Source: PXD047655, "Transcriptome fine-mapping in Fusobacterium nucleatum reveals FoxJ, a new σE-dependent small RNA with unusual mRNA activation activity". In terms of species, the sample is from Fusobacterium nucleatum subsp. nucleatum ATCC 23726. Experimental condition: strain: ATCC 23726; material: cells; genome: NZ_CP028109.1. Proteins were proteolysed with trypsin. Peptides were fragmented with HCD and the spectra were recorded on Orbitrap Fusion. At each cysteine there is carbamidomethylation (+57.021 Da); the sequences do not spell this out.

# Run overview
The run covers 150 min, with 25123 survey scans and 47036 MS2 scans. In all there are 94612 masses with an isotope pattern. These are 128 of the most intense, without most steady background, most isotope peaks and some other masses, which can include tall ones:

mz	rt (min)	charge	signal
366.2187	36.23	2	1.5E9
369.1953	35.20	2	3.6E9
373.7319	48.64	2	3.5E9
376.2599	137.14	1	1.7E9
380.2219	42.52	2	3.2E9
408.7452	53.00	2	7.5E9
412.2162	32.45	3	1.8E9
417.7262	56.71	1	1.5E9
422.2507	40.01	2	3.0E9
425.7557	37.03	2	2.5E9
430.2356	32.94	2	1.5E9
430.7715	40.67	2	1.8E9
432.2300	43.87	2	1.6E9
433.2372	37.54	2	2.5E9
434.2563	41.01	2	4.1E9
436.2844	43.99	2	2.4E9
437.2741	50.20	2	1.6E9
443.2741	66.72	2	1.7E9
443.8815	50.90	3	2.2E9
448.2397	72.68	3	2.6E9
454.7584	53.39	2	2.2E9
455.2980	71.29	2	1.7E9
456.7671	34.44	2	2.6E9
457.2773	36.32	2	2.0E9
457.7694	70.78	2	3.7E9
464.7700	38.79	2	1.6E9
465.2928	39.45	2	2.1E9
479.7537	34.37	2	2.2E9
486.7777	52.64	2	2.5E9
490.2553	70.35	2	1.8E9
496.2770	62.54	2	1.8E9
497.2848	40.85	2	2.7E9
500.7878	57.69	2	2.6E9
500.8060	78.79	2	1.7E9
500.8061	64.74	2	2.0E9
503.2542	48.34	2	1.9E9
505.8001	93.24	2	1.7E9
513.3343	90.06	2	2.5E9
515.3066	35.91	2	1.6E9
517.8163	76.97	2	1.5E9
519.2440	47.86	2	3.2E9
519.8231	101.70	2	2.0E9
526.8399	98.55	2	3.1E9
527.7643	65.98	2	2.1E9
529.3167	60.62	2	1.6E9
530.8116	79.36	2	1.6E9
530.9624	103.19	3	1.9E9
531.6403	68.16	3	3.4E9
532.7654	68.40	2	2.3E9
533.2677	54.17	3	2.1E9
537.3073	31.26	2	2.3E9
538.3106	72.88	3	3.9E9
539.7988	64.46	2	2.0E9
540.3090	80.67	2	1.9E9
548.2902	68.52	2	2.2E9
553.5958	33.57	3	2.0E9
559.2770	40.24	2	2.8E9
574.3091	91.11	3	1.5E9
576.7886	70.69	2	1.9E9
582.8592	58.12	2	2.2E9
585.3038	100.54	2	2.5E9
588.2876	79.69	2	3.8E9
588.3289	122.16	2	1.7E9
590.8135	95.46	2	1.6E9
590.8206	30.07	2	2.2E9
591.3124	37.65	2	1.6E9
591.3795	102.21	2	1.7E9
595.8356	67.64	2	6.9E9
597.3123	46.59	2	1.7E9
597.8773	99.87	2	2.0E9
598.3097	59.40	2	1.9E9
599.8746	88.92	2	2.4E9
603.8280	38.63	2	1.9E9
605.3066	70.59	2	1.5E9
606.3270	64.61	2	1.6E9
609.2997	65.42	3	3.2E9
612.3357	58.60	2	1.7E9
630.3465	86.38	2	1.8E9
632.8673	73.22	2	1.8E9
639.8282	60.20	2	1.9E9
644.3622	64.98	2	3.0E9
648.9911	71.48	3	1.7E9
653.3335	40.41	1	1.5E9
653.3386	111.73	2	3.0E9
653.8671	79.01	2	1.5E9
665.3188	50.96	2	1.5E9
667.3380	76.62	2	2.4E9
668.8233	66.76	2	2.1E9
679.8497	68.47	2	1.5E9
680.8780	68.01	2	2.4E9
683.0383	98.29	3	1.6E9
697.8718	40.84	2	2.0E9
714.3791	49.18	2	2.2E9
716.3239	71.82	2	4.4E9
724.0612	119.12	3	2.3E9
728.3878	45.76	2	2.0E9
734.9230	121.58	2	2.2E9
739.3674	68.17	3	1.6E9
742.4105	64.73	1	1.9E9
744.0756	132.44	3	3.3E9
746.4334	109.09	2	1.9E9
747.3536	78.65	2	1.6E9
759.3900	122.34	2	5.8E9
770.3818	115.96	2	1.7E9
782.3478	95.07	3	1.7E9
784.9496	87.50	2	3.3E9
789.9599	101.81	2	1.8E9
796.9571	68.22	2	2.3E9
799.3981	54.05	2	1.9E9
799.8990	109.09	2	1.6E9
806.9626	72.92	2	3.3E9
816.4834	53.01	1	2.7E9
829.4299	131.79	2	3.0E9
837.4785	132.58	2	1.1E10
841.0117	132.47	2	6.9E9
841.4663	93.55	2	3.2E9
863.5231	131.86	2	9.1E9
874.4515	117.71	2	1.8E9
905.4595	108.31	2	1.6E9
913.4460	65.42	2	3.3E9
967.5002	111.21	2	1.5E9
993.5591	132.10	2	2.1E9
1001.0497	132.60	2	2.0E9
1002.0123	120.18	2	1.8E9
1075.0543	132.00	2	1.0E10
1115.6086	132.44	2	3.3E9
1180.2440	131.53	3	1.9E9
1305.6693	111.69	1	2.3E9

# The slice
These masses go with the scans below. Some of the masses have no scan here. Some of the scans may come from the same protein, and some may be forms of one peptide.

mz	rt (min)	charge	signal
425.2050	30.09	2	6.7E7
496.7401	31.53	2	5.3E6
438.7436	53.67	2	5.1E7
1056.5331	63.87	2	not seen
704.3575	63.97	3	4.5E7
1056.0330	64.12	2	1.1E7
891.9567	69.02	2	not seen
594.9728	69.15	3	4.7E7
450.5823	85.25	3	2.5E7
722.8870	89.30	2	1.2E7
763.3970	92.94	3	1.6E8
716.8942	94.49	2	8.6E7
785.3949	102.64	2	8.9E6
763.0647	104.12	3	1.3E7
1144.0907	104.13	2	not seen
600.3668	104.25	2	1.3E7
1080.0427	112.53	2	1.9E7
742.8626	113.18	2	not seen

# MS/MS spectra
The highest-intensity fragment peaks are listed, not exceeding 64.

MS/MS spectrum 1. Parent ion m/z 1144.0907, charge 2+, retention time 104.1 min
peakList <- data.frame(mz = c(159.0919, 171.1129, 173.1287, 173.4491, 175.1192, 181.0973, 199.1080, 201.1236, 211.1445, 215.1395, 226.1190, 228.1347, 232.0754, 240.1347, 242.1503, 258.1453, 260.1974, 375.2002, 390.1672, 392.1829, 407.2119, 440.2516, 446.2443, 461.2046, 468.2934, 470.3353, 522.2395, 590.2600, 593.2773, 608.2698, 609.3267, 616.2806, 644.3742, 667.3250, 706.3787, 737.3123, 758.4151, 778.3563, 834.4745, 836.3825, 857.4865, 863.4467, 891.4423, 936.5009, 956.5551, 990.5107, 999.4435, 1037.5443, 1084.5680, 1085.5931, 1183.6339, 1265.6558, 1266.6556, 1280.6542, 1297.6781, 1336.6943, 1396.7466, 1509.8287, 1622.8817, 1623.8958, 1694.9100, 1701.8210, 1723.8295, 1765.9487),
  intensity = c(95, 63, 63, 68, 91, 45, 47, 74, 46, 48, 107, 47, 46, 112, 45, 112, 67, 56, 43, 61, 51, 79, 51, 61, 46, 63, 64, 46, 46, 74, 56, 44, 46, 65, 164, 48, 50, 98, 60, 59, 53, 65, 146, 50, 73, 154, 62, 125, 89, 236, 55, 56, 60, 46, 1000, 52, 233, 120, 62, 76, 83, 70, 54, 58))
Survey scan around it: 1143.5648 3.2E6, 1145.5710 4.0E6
Interpretation: KFMDAGQLVPDEVVNGLVAER
Assignment confidence: 0.99
From: a variant or close relative of Adenylate kinase (adk, Q8RE31)
Annotation: [(171.11, "int(GL)"), (175.12, "y1"), (242.15, "int(QL)"), (375.20, "y3"), (407.21, "b3"), (522.24, "b4"), (593.28, "b5"), (644.37, "y6"), (758.42, "y7"), (778.36, "b7"), (857.49, "y8"), (863.45, "a8"), (891.44, "b8"), (956.56, "y9"), (990.51, "b9"), (1085.59, "y10"), (1280.65, "y12-NH3"), (1297.68, "y12"), (1396.75, "y13"), (1509.83, "y14"), (1694.91, "y16"), (1765.95, "y17")]

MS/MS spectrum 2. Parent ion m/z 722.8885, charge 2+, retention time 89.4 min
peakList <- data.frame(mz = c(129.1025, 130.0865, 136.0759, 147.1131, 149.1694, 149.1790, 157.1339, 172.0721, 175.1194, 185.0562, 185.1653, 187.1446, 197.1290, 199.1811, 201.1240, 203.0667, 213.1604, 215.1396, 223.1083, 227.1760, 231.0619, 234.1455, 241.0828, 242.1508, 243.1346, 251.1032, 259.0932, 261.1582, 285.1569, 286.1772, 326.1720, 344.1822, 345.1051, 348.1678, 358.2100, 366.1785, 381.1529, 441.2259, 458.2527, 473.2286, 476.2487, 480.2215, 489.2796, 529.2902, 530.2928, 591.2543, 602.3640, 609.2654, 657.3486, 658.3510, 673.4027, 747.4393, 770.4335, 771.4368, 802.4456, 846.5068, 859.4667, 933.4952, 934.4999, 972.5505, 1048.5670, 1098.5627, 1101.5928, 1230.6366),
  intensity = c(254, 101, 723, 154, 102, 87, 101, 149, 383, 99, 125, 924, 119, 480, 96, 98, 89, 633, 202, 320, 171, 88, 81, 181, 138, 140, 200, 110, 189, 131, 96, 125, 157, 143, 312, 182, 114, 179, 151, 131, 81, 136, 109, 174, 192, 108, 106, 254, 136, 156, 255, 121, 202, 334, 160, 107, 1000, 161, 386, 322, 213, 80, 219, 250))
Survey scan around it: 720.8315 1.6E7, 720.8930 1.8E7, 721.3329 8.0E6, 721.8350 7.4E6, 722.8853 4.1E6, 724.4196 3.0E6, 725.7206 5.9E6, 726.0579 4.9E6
Interpretation: TLEEIGEALNVTR
Assignment confidence: 0.99
From: Bacterial RNA polymerase, alpha chain domain protein (HMPREF0397_1792, D5RF07)
Annotation: [(175.12, "y1"), (187.14, "a2"), (197.13, "b2-H2O"), (215.14, "b2"), (326.17, "b3-H2O"), (344.18, "b3"), (358.21, "y3-NH3"), (473.23, "b4"), (489.28, "y4"), (602.36, "y5"), (673.40, "y6"), (802.45, "y7"), (859.47, "y8"), (972.55, "y9"), (1101.59, "y10"), (1230.64, "y11")]

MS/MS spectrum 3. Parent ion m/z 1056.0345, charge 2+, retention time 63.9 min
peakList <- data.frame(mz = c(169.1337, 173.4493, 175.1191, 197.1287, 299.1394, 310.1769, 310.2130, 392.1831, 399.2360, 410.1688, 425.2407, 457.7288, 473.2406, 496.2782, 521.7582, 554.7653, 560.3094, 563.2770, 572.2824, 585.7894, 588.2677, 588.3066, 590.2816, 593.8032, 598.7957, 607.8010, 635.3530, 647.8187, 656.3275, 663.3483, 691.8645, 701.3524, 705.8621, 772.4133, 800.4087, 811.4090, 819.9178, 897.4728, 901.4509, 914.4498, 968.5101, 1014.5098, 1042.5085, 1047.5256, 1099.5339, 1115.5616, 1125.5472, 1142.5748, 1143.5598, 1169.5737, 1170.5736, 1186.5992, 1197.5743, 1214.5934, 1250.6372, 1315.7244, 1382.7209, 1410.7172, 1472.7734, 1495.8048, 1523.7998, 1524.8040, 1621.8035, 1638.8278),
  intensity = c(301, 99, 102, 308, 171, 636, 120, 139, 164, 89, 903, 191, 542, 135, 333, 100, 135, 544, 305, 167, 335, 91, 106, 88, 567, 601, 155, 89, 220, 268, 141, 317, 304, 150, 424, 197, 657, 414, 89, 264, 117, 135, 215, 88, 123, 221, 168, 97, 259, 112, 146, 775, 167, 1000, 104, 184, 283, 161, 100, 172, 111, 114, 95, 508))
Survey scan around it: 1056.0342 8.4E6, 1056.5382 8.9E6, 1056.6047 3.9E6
Interpretation: RLETYHNQTAPVLDYYK
Assignment confidence: 0.99
From: Adenylate kinase (adk, Q8RE31)
Annotation: [(169.13, "int(PV-CO)"), (197.13, "int(PV)"), (310.18, "y2"), (310.21, "int(PVL)"), (392.18, "int(LDY)"), (399.24, "b3"), (425.24, "int(PVLD)"), (473.24, "y3"), (521.76, "b8++"), (563.28, "b9-H2O++"), (572.28, "b9++"), (588.27, "y4"), (588.31, "int(PVLDY)"), (598.80, "b10-H2O++"), (607.80, "b10++"), (635.35, "a5"), (647.82, "b11-NH3++"), (656.33, "b11++"), (663.35, "b5"), (701.35, "y5"), (705.86, "b12++"), (772.41, "a6"), (800.41, "b6"), (811.41, "b14-NH3++"), (819.92, "b14++"), (897.47, "y7"), (901.45, "b15++"), (914.45, "b7"), (968.51, "y8"), (1014.51, "a8"), (1042.51, "b8"), (1047.53, "precursor-NH3++"), (1115.56, "a9"), (1125.55, "b9-H2O"), (1143.56, "b9"), (1186.60, "a10"), (1197.57, "b10-NH3"), (1214.59, "b10"), (1382.72, "a12"), (1410.72, "b12"), (1495.80, "a13"), (1523.80, "b13"), (1524.80, "b13 M+1"), (1621.80, "b14-NH3"), (1638.83, "b14")]

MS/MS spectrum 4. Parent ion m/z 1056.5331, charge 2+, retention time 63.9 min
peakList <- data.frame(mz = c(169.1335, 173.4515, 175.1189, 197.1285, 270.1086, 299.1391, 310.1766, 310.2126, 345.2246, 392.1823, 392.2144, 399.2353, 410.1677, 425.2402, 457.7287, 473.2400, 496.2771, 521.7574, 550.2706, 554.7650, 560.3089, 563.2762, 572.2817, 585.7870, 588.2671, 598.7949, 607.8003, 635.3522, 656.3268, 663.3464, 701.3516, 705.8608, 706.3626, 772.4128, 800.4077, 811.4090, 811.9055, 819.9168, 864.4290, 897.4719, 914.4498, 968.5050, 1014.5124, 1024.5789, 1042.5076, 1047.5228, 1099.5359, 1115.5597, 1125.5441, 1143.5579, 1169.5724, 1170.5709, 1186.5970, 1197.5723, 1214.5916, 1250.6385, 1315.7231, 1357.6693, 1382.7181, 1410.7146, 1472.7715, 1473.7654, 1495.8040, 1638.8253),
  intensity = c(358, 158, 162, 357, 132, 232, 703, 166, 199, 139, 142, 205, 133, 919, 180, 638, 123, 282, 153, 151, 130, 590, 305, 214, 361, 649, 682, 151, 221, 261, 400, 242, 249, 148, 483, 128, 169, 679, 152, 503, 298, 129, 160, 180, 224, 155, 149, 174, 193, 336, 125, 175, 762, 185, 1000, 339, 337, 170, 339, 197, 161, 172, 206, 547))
Interpretation: RLETYHNQTAPVLDYYK isolated at M+1
Assignment confidence: 0.99
From: Adenylate kinase (adk, Q8RE31)
Annotation: [(169.13, "int(PV-CO)"), (197.13, "int(PV)"), (310.18, "y2"), (310.21, "int(PVL)"), (392.18, "int(LDY)"), (399.24, "b3"), (425.24, "int(PVLD)"), (473.24, "y3"), (521.76, "b8++"), (563.28, "b9-H2O++"), (572.28, "b9++"), (588.27, "y4"), (598.79, "b10-H2O++"), (607.80, "b10++"), (635.35, "a5"), (656.33, "b11++"), (663.35, "b5"), (701.35, "y5"), (705.86, "b12++"), (706.36, "b12++ M+1"), (772.41, "a6"), (800.41, "b6"), (811.41, "b14-NH3++"), (811.91, "b14-NH3++ M+1"), (819.92, "b14++"), (897.47, "y7"), (914.45, "b7"), (968.51, "y8"), (1014.51, "a8"), (1042.51, "b8"), (1047.52, "precursor-NH3++"), (1115.56, "a9"), (1125.54, "b9-H2O"), (1143.56, "b9"), (1186.60, "a10"), (1197.57, "b10-NH3"), (1214.59, "b10"), (1382.72, "a12"), (1410.71, "b12"), (1638.83, "b14")]

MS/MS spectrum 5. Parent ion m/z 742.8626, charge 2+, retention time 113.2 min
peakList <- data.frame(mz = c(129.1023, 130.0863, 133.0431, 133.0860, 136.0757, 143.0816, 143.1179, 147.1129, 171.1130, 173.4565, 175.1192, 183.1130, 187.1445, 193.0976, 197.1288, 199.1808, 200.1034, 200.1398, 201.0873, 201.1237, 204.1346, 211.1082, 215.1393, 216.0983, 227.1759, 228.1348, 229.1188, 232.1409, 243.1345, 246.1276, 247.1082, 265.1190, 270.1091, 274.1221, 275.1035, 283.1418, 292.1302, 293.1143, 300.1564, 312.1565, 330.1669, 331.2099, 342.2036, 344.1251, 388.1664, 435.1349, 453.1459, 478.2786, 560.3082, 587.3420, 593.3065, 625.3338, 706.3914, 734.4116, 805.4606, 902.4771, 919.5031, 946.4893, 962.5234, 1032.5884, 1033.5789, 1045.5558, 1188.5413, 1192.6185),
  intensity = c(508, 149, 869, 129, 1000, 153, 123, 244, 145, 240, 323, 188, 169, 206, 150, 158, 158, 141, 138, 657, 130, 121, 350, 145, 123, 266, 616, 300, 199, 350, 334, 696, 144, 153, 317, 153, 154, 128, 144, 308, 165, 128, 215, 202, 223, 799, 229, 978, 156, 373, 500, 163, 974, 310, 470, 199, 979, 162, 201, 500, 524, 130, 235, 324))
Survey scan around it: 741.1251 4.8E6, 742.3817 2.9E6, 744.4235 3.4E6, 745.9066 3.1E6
Interpretation: EYCLNVLDFVGR
Assignment confidence: 0.99
From: Bacterial RNA polymerase, alpha chain domain protein (HMPREF0397_1792, D5RF07)
Annotation: [(133.04, "imm C(cam)"), (136.08, "imm Y"), (175.12, "y1"), (200.14, "int(LN-CO)"), (201.12, "int(LD-CO)"), (228.13, "int(LN)"), (229.12, "int(LD)"), (232.14, "y2"), (246.13, "int(CL-CO)"), (265.12, "a2"), (274.12, "int(CL)"), (275.10, "b2-H2O"), (293.11, "b2"), (331.21, "y3"), (388.17, "int(CLN)"), (435.13, "b3-H2O"), (453.15, "b3"), (478.28, "y4"), (593.31, "y5"), (706.39, "y6"), (805.46, "y7"), (902.48, "y8-NH3"), (919.50, "y8"), (1032.59, "y9"), (1192.62, "y10")]

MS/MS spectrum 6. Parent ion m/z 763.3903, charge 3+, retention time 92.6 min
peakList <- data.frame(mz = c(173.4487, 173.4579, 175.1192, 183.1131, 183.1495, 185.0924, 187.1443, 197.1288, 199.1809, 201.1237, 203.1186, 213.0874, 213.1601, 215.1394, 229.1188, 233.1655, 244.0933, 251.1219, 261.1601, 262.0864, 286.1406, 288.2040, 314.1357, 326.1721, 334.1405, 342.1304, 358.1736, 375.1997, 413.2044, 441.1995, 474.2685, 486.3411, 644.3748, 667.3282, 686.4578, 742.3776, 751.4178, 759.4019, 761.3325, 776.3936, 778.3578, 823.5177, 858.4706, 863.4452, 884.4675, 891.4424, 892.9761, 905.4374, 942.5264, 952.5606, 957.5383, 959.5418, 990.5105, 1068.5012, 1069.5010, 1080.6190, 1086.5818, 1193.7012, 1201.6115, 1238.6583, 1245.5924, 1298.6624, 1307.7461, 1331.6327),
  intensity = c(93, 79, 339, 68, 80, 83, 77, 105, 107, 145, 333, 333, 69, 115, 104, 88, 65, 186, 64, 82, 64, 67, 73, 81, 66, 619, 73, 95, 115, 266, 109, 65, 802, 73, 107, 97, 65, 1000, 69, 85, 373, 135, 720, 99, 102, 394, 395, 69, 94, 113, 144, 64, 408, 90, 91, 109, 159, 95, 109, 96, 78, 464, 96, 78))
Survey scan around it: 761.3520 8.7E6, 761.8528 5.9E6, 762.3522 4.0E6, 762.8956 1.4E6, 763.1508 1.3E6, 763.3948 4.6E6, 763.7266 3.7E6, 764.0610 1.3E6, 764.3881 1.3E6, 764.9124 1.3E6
Against scan 1, this peptide measures about 0.98 Da heavier. Shared peaks include scan 1's b7, b8, b9, y1, y3 and y6. Moved by the same mass: that scan's y7 to 759.40, y8 to 858.47, y9 to 957.54, y10 to 1086.58, y12 to 1298.66.
Interpretation: KFMDAGQLVPDEVVN[+0.9840]GLVAER
Assignment confidence: 0.99
From: a variant or close relative of Adenylate kinase (adk, Q8RE31)
Annotation: [(175.12, "y1"), (185.09, "int(PD-CO)"), (197.13, "int(VP)"), (201.12, "int(EV-CO)"), (213.09, "int(PD)"), (213.16, "int(LV)"), (229.12, "int(EV)"), (244.09, "int(DAG)"), (286.14, "int(N[+0.9840]GL)"), (342.13, "int(PDE)"), (358.17, "y3-NH3"), (375.20, "y3"), (441.20, "int(VPDE)"), (474.27, "y4"), (644.37, "y6"), (742.38, "y7-NH3"), (759.40, "y7"), (761.33, "b7-NH3"), (778.36, "b7"), (858.47, "y8"), (863.45, "a8"), (891.44, "b8"), (957.54, "y9"), (990.51, "b9"), (1086.58, "y10"), (1201.61, "y11"), (1298.66, "y12"), (1331.63, "b12")]

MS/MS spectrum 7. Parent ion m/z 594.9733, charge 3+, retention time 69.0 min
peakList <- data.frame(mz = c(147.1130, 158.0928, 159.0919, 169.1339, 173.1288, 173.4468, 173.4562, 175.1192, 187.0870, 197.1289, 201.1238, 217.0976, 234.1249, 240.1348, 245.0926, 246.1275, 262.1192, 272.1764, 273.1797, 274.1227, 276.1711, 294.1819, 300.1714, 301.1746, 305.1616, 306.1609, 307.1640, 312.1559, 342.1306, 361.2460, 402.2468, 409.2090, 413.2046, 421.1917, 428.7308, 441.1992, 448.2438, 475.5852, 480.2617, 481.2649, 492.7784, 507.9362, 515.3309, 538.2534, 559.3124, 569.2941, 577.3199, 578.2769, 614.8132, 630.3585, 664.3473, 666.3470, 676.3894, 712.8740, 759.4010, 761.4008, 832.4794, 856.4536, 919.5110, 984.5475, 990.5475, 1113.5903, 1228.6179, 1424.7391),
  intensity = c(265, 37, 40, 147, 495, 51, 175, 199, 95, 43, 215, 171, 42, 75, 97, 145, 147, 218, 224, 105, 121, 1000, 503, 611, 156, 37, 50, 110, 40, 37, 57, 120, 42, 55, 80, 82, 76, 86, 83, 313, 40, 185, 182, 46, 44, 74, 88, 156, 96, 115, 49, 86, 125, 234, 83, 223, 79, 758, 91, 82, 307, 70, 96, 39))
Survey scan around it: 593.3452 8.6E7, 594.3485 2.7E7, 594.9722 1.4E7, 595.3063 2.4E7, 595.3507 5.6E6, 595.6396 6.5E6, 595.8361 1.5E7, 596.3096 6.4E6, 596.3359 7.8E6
Interpretation: FNPPVDEKPEDLVQR
Assignment confidence: 0.99
From: Adenylate kinase (adk, Q8RE31)
Annotation: [(158.09, "y1-NH3"), (175.12, "y1"), (234.12, "a2"), (245.09, "b2-NH3"), (262.12, "b2"), (294.18, "int(PPV)"), (312.16, "int(PVD)"), (342.13, "int(PED)"), (402.25, "y3"), (409.21, "int(PPVD)"), (428.73, "y7++"), (441.20, "int(PVDE)"), (475.59, "y12+++"), (492.78, "y8++"), (507.94, "y13+++"), (515.33, "y4"), (538.25, "int(PPVDE)"), (569.29, "int(PVDEK)"), (614.81, "y10++"), (630.36, "y5"), (664.35, "y11++"), (666.35, "int(PPVDEK)"), (712.87, "y12++"), (759.40, "y6"), (761.40, "y13++"), (856.45, "y7"), (984.55, "y8"), (1113.59, "y9"), (1228.62, "y10"), (1424.74, "y12")]
Apparently also in the isolation window: TVASGVVSEITK [z=2] - y1 147.11, b2 201.12, y3 361.25, y5 577.32, y6 676.39, y8 832.48, y9 919.51, y10 990.55

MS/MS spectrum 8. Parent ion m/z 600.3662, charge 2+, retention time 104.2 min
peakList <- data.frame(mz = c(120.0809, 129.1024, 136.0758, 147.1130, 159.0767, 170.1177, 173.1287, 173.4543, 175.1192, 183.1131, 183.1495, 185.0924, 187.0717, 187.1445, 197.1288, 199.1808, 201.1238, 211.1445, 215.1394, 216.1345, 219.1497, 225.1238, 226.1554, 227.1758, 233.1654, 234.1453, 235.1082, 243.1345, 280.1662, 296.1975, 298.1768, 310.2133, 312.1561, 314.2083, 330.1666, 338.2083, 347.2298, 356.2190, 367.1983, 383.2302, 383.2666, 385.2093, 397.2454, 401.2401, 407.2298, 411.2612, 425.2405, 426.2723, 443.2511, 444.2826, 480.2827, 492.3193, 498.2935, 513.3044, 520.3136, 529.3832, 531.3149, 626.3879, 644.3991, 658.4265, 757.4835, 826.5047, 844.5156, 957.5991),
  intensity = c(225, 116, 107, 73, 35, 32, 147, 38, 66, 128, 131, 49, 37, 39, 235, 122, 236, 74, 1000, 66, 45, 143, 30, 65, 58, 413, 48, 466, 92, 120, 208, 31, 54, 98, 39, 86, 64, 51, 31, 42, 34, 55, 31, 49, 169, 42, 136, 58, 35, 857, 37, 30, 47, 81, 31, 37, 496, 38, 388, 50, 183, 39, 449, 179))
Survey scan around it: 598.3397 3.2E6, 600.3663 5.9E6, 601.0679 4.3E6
Interpretation: ELLSLLSPISK
Assignment confidence: 0.99
From: Bacterial RNA polymerase, alpha chain domain protein (HMPREF0397_1792, D5RF07)
Annotation: [(129.10, "y1-H2O"), (147.11, "y1"), (173.13, "int(LS-CO)"), (183.11, "int(LS-H2O)"), (183.15, "int(PI-CO)"), (185.09, "int(SP)"), (199.18, "int(LL-CO)"), (201.12, "int(LS)"), (211.14, "int(PI)"), (215.14, "a2"), (216.13, "y2-H2O"), (225.12, "b2-H2O"), (227.18, "int(LL)"), (234.15, "y2"), (243.13, "b2"), (280.17, "int(LSP-H2O)"), (296.20, "int(LLS-H2O)"), (298.18, "int(LSP)"), (314.21, "int(LLS)"), (338.21, "b3-H2O"), (347.23, "y3"), (356.22, "b3"), (385.21, "int(SPIS)"), (401.24, "int(SLLS)"), (411.26, "int(LLSP)"), (425.24, "b4-H2O"), (426.27, "y4-H2O"), (443.25, "b4"), (444.28, "y4"), (513.30, "y5-H2O"), (531.31, "y5"), (626.39, "y6-H2O"), (644.40, "y6"), (757.48, "y7"), (826.50, "y8-H2O"), (844.52, "y8"), (957.60, "y9")]

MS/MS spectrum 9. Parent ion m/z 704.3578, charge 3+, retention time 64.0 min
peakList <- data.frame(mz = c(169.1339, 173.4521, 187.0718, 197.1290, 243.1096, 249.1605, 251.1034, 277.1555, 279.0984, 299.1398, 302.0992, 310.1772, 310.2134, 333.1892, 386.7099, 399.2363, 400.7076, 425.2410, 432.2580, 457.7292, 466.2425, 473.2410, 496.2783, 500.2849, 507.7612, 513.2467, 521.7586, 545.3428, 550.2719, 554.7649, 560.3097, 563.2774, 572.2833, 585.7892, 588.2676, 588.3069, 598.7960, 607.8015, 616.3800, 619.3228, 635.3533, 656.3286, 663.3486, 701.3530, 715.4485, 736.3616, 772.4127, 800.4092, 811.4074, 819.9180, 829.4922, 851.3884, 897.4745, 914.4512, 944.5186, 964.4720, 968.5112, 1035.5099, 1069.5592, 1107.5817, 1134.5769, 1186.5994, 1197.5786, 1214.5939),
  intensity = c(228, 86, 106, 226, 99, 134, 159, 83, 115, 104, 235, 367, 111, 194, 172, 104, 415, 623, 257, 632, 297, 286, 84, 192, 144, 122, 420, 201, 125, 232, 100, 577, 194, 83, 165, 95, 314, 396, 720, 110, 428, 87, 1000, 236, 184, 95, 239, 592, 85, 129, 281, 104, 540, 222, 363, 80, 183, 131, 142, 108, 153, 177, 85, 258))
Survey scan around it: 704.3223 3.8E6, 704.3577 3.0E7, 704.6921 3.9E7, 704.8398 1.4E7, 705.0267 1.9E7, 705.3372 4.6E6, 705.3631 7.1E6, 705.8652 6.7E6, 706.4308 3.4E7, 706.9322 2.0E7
The same neutral mass as scan 3, in a different charge state and at about the same time. Recurring here: that scan's b11++, b14++, y2, y3, y4, y5, y7 and y8.
Interpretation: RLETYHNQTAPVLDYYK
Assignment confidence: 0.99
From: Adenylate kinase (adk, Q8RE31)
Annotation: [(169.13, "int(PV-CO)"), (197.13, "int(PV)"), (243.11, "int(NQ)"), (251.10, "int(DY-CO)"), (279.10, "int(DY)"), (310.18, "y2"), (310.21, "int(PVL)"), (399.24, "b3"), (400.71, "b6++"), (425.24, "int(PVLD)"), (457.73, "b7++"), (473.24, "y3"), (500.28, "b4"), (513.25, "b8-NH3++"), (521.76, "b8++"), (563.28, "b9-H2O++"), (572.28, "b9++"), (588.27, "y4"), (588.31, "int(PVLDY)"), (598.80, "b10-H2O++"), (607.80, "b10++"), (635.35, "a5"), (656.33, "b11++"), (663.35, "b5"), (701.35, "y5"), (772.41, "a6"), (800.41, "b6"), (811.41, "b14-NH3++"), (819.92, "b14++"), (897.47, "y7"), (914.45, "b7"), (968.51, "y8"), (1069.56, "y9"), (1186.60, "a10"), (1197.58, "b10-NH3"), (1214.59, "b10")]

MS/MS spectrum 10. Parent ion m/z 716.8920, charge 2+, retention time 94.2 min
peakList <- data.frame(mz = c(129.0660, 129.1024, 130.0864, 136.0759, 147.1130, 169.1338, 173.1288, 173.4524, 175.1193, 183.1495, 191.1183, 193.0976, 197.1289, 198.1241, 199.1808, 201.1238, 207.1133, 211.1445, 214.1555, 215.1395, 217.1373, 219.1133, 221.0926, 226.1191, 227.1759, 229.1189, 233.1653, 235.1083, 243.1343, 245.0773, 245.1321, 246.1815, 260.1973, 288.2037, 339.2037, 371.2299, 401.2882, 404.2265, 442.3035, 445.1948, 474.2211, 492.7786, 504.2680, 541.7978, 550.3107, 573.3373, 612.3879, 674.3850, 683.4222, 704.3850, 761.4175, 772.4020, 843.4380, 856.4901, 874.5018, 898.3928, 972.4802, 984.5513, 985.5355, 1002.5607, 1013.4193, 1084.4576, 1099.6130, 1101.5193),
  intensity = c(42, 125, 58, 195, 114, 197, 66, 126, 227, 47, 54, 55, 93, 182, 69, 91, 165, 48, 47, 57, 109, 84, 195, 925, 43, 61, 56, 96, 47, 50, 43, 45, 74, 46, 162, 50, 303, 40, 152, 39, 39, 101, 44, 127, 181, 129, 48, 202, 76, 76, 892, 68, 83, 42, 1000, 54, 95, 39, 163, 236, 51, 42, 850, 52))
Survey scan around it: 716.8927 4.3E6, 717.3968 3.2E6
Interpretation: YGIPQISTGDILR
Assignment confidence: 0.99
From: Adenylate kinase (adk, Q8RE31)
Annotation: [(136.08, "imm Y"), (173.13, "int(IS-CO)"), (175.12, "y1"), (183.15, "int(IP-CO)"), (193.10, "a2"), (198.12, "int(PQ-CO)"), (199.18, "int(IL-CO)"), (201.12, "int(IS)"), (211.14, "int(IP)"), (221.09, "b2"), (226.12, "int(PQ)"), (227.18, "int(IL)"), (229.12, "int(DI)"), (288.20, "y2"), (339.20, "int(IPQ)"), (401.29, "y3"), (492.78, "y9-H2O++"), (541.80, "y10-NH3++"), (550.31, "y10++"), (573.34, "y5"), (674.39, "y6"), (761.42, "y7"), (856.49, "y8-H2O"), (874.50, "y8"), (984.55, "y9-H2O"), (985.54, "y9-NH3"), (1002.56, "y9"), (1099.61, "y10")]

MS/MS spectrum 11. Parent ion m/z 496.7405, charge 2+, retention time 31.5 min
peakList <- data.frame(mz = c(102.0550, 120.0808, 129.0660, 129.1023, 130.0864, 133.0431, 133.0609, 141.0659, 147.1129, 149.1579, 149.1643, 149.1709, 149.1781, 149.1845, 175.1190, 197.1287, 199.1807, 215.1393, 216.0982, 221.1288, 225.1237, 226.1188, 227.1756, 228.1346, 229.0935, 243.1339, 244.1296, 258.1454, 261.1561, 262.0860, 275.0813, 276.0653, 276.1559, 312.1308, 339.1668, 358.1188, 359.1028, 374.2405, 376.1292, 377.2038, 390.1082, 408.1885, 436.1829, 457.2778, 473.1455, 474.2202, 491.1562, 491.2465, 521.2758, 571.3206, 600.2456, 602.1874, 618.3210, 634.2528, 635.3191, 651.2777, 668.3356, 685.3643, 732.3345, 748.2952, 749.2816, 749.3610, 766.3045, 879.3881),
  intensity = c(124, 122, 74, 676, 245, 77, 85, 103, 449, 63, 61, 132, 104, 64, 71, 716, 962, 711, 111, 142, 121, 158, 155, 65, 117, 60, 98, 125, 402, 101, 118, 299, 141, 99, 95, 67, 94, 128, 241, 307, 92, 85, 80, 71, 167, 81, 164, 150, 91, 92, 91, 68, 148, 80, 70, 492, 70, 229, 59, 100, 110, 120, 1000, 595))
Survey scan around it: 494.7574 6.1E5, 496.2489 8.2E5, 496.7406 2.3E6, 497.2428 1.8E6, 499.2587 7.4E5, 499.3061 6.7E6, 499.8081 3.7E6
Interpretation: ILDCNTEK
Assignment confidence: 0.99
From: Bacterial RNA polymerase, alpha chain domain protein (HMPREF0397_1792, D5RF07)
Annotation: [(102.06, "imm E"), (129.10, "y1-H2O"), (130.09, "y1-NH3"), (133.04, "imm C(cam)"), (147.11, "y1"), (199.18, "a2"), (216.10, "int(NT)"), (227.18, "b2"), (258.15, "y2-H2O"), (275.08, "int(CN)"), (276.07, "int(DC)"), (276.16, "y2"), (358.12, "int(CNT-H2O)"), (376.13, "int(CNT)"), (377.20, "y3"), (390.11, "int(DCN)"), (474.22, "y4-NH3"), (491.16, "int(DCNT)"), (491.25, "y4"), (634.25, "y5-NH3"), (651.28, "y5"), (748.30, "y6-H2O"), (749.28, "y6-NH3"), (766.30, "y6"), (879.39, "y7")]

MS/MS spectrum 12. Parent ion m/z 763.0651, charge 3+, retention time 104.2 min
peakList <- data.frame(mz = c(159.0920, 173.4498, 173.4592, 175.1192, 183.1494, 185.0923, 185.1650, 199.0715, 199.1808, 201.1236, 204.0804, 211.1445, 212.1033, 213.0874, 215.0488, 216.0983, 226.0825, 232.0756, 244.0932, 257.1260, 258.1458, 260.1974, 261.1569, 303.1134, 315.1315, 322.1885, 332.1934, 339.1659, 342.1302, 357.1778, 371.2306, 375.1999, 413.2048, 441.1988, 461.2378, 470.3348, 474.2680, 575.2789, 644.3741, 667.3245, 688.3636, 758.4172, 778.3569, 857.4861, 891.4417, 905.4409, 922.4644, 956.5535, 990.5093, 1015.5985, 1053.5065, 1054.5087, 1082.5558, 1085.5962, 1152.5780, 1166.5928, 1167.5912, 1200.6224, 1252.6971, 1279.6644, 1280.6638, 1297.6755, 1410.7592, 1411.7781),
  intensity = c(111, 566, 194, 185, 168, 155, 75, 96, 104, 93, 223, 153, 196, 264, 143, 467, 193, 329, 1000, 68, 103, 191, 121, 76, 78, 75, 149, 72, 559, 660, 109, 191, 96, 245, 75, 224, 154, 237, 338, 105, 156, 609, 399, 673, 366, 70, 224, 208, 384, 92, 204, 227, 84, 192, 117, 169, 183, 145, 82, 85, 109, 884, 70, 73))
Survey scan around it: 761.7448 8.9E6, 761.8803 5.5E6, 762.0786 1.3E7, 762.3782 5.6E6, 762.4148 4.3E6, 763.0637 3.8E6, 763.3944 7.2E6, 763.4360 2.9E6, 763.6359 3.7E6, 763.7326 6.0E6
The same neutral mass as scan 1, in a different charge state and at about the same time. Recurring here: that scan's y1, y3, y6, y7, y8, y9, y10 and y12.
Interpretation: KFMDAGQLVPDEVVNGLVAER
Assignment confidence: 0.99
From: a variant or close relative of Adenylate kinase (adk, Q8RE31)
Annotation: [(175.12, "y1"), (257.13, "int(AGQ)"), (342.13, "int(PDE)"), (375.20, "y3"), (441.20, "int(VPDE)"), (474.27, "y4"), (644.37, "y6"), (758.42, "y7"), (778.36, "b7"), (857.49, "y8"), (891.44, "b8"), (956.55, "y9"), (990.51, "b9"), (1085.60, "y10"), (1200.62, "y11"), (1279.66, "y12-H2O"), (1280.66, "y12-H2O M+1"), (1297.68, "y12")]
Apparently also in the isolation window: NEIIMSFINEANK [z=2] - b2 244.09, y2 261.16, y3 332.19, b3 357.18, y4 461.24, y5 575.28, y6 688.36, y8 922.46, y9 1053.51, y10 1166.59

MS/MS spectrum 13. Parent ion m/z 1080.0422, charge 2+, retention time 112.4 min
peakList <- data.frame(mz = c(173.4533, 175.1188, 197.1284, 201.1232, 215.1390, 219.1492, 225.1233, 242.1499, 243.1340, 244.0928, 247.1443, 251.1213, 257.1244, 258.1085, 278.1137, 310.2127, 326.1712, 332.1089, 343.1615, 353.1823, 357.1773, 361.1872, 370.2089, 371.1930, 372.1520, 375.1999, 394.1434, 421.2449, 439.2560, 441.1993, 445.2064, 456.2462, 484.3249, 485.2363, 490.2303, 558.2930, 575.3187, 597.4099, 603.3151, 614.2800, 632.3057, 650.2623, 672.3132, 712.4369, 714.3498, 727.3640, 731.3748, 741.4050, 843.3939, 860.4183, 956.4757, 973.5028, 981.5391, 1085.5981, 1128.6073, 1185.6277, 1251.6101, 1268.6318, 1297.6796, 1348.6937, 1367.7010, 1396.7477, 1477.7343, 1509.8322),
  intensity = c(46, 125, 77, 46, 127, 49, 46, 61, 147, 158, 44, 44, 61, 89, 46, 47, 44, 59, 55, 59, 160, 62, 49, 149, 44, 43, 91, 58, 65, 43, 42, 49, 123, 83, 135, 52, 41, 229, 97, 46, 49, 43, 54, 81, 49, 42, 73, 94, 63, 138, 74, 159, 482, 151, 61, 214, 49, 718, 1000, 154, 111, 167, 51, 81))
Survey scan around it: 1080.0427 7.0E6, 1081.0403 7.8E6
Compared with scan 1, this peptide measures about 128.10 Da lighter. The peaks in common include that scan's y1, y3, y10, y12, y13 and y14. Moved by the same mass: that scan's b4 to 394.14 (b3 here), b7 to 650.26 (b6 here).
Interpretation: FMDAGQLVPDEVVNGLVAER
Assignment confidence: 0.90
From: a variant or close relative of Adenylate kinase (adk, Q8RE31)
Annotation: [(175.12, "y1"), (244.09, "int(DAG)"), (251.12, "a2"), (257.12, "int(AGQ)"), (310.21, "int(LVP)"), (370.21, "int(AGQL)"), (372.15, "int(DAGQ)"), (375.20, "y3"), (394.14, "b3"), (441.20, "int(VPDE)"), (650.26, "b6"), (1085.60, "y10"), (1297.68, "y12"), (1396.75, "y13"), (1509.83, "y14")]

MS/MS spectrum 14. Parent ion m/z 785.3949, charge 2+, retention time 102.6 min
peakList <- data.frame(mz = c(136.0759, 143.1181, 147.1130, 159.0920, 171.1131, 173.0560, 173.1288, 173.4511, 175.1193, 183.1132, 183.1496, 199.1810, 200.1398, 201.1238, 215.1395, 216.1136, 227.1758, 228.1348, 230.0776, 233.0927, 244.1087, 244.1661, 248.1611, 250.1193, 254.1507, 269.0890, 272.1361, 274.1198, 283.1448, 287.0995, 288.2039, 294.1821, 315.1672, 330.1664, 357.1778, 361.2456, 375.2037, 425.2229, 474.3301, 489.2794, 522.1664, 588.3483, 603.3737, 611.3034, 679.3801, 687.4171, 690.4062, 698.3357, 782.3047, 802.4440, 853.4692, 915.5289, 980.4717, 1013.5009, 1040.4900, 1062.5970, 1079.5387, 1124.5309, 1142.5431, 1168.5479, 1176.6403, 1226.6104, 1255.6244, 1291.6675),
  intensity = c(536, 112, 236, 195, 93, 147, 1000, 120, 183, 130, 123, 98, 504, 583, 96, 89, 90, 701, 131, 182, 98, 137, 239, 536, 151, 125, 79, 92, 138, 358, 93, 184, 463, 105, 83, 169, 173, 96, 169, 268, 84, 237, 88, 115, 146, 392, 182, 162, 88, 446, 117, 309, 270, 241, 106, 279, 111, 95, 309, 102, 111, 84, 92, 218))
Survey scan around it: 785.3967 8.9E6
Interpretation: SLNIECYSELLTK
Assignment confidence: 0.99
From: Bacterial RNA polymerase, alpha chain domain protein (HMPREF0397_1792, D5RF07)
Annotation: [(136.08, "imm Y"), (147.11, "y1"), (173.13, "a2"), (183.11, "b2-H2O"), (201.12, "b2"), (248.16, "y2"), (315.17, "b3"), (330.17, "int(SEL)"), (357.18, "int(NIE)"), (361.25, "y3"), (474.33, "y4"), (603.37, "y5"), (690.41, "y6"), (853.47, "y7"), (1013.50, "y8"), (1124.53, "y9-H2O"), (1142.54, "y9"), (1255.62, "y10")]
Apparently also in the isolation window: NYNNFLDVVSLNR [z=2] - y1 175.12, y4 489.28, y5 588.35, y6 687.42, y7 802.44, y8 915.53, y9 1062.60, y10 1176.64

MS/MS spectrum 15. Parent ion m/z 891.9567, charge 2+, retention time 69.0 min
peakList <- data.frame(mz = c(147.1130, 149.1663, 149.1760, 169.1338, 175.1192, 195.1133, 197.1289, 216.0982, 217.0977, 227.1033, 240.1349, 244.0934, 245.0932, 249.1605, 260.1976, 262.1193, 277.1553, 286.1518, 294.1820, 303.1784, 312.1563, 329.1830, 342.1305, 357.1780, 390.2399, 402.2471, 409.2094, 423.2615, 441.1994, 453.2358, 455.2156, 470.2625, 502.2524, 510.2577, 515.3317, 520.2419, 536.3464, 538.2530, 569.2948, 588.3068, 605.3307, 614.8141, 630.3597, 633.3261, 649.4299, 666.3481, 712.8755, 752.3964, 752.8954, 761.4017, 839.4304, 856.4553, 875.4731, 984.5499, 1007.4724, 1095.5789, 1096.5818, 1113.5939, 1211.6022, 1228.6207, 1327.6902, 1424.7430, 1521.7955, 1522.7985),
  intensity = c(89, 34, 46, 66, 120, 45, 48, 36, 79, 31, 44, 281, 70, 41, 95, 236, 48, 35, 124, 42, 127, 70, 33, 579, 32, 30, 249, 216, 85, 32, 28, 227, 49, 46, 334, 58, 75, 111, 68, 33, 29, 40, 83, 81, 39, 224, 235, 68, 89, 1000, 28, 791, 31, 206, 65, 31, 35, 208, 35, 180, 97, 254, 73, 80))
Same neutral mass as scan 7, at another charge and at about the same time. Recurring here: that scan's y7, y8, y9, y10, y10++, y12, y12++ and y13++.
Interpretation: FNPPVDEKPEDLVQR
Assignment confidence: 0.99
From: Adenylate kinase (adk, Q8RE31)
Annotation: [(169.13, "int(PV-CO)"), (175.12, "y1"), (195.11, "int(PP)"), (197.13, "int(PV)"), (227.10, "int(PE)"), (245.09, "b2-NH3"), (262.12, "b2"), (286.15, "y2-NH3"), (294.18, "int(PPV)"), (303.18, "y2"), (312.16, "int(PVD)"), (342.13, "int(PED)"), (402.25, "y3"), (409.21, "int(PPVD)"), (441.20, "int(PVDE)"), (455.22, "int(PEDL)"), (515.33, "y4"), (538.25, "int(PPVDE)"), (569.29, "int(PVDEK)"), (614.81, "y10++"), (630.36, "y5"), (666.35, "int(PPVDEK)"), (712.88, "y12++"), (752.40, "y13-H2O++"), (752.90, "y13-NH3++"), (761.40, "y13++"), (839.43, "y7-NH3"), (856.46, "y7"), (984.55, "y8"), (1095.58, "y9-H2O"), (1096.58, "y9-H2O M+1"), (1113.59, "y9"), (1211.60, "y10-NH3"), (1228.62, "y10"), (1327.69, "y11"), (1424.74, "y12"), (1521.80, "y13"), (1522.80, "y13 M+1")]

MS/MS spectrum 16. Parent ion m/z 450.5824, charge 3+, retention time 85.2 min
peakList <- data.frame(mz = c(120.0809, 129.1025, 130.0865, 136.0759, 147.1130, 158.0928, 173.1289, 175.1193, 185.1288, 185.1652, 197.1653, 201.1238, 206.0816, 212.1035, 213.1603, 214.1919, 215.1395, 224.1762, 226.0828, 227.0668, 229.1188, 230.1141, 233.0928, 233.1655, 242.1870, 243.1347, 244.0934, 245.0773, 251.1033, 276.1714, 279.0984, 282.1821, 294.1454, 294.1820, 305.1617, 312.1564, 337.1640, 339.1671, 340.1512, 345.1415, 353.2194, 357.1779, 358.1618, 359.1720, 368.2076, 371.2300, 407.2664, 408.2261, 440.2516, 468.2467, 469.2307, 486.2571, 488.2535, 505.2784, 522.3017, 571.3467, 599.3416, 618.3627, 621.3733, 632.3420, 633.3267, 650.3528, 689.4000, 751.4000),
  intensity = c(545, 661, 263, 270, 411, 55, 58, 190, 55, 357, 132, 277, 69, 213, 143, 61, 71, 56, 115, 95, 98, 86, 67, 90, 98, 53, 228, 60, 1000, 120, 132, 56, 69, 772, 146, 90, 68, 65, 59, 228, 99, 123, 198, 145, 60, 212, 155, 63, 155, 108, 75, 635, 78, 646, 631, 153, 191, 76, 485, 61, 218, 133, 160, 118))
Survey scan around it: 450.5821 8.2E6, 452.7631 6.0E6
Interpretation: KLEDITQDIFK
Assignment confidence: 0.99
From: Adenylate kinase (adk, Q8RE31)
Annotation: [(120.08, "imm F"), (129.10, "y1-H2O"), (130.09, "y1-NH3"), (147.11, "y1"), (214.19, "a2"), (224.18, "b2-H2O"), (242.19, "b2"), (276.17, "y2-H2O"), (294.18, "y2"), (340.15, "int(LED-H2O)"), (345.14, "int(TQD)"), (353.22, "b3-H2O"), (357.18, "int(QDI)"), (358.16, "int(LED)"), (371.23, "b3"), (407.27, "y3"), (468.25, "b4-H2O"), (469.23, "b4-NH3"), (486.26, "b4"), (571.35, "a5"), (599.34, "b5"), (632.34, "y5-H2O"), (633.33, "y5-NH3"), (650.35, "y5"), (751.40, "y6")]

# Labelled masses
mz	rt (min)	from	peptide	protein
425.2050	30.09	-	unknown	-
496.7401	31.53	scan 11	ILDCNTEK	Bacterial RNA polymerase, alpha chain domain protein (D5RF07)
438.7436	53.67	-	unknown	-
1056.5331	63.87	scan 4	RLETYHNQTAPVLDYYK isolated at M+1	adk
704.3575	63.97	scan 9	RLETYHNQTAPVLDYYK	adk
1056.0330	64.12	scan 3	RLETYHNQTAPVLDYYK	adk
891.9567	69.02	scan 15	FNPPVDEKPEDLVQR	adk
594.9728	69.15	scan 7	FNPPVDEKPEDLVQR	adk
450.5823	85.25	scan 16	KLEDITQDIFK	adk
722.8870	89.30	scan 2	TLEEIGEALNVTR	Bacterial RNA polymerase, alpha chain domain protein (D5RF07)
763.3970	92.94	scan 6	KFMDAGQLVPDEVVN[+0.9840]GLVAER	a variant or close relative of adk
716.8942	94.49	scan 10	YGIPQISTGDILR	adk
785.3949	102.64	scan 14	SLNIECYSELLTK	Bacterial RNA polymerase, alpha chain domain protein (D5RF07)
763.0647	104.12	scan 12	KFMDAGQLVPDEVVNGLVAER	a variant or close relative of adk
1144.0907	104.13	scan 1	KFMDAGQLVPDEVVNGLVAER	a variant or close relative of adk
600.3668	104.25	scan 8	ELLSLLSPISK	Bacterial RNA polymerase, alpha chain domain protein (D5RF07)
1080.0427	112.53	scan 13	FMDAGQLVPDEVVNGLVAER	a variant or close relative of adk
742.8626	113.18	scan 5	EYCLNVLDFVGR	Bacterial RNA polymerase, alpha chain domain protein (D5RF07)

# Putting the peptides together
- Scans 1, 3, 4, 6, 7, 9, 10, 12, 13, 15 and 16: 6 peptides of Adenylate kinase (adk, Q8RE31) or of its close relatives.
- Scans 2, 5, 8, 11 and 14: 5 peptides of Bacterial RNA polymerase, alpha chain domain protein (HMPREF0397_1792, D5RF07). These scans cover residues 112-124, 252-259, 388-400, 659-669 and 842-853 of its 979 residues.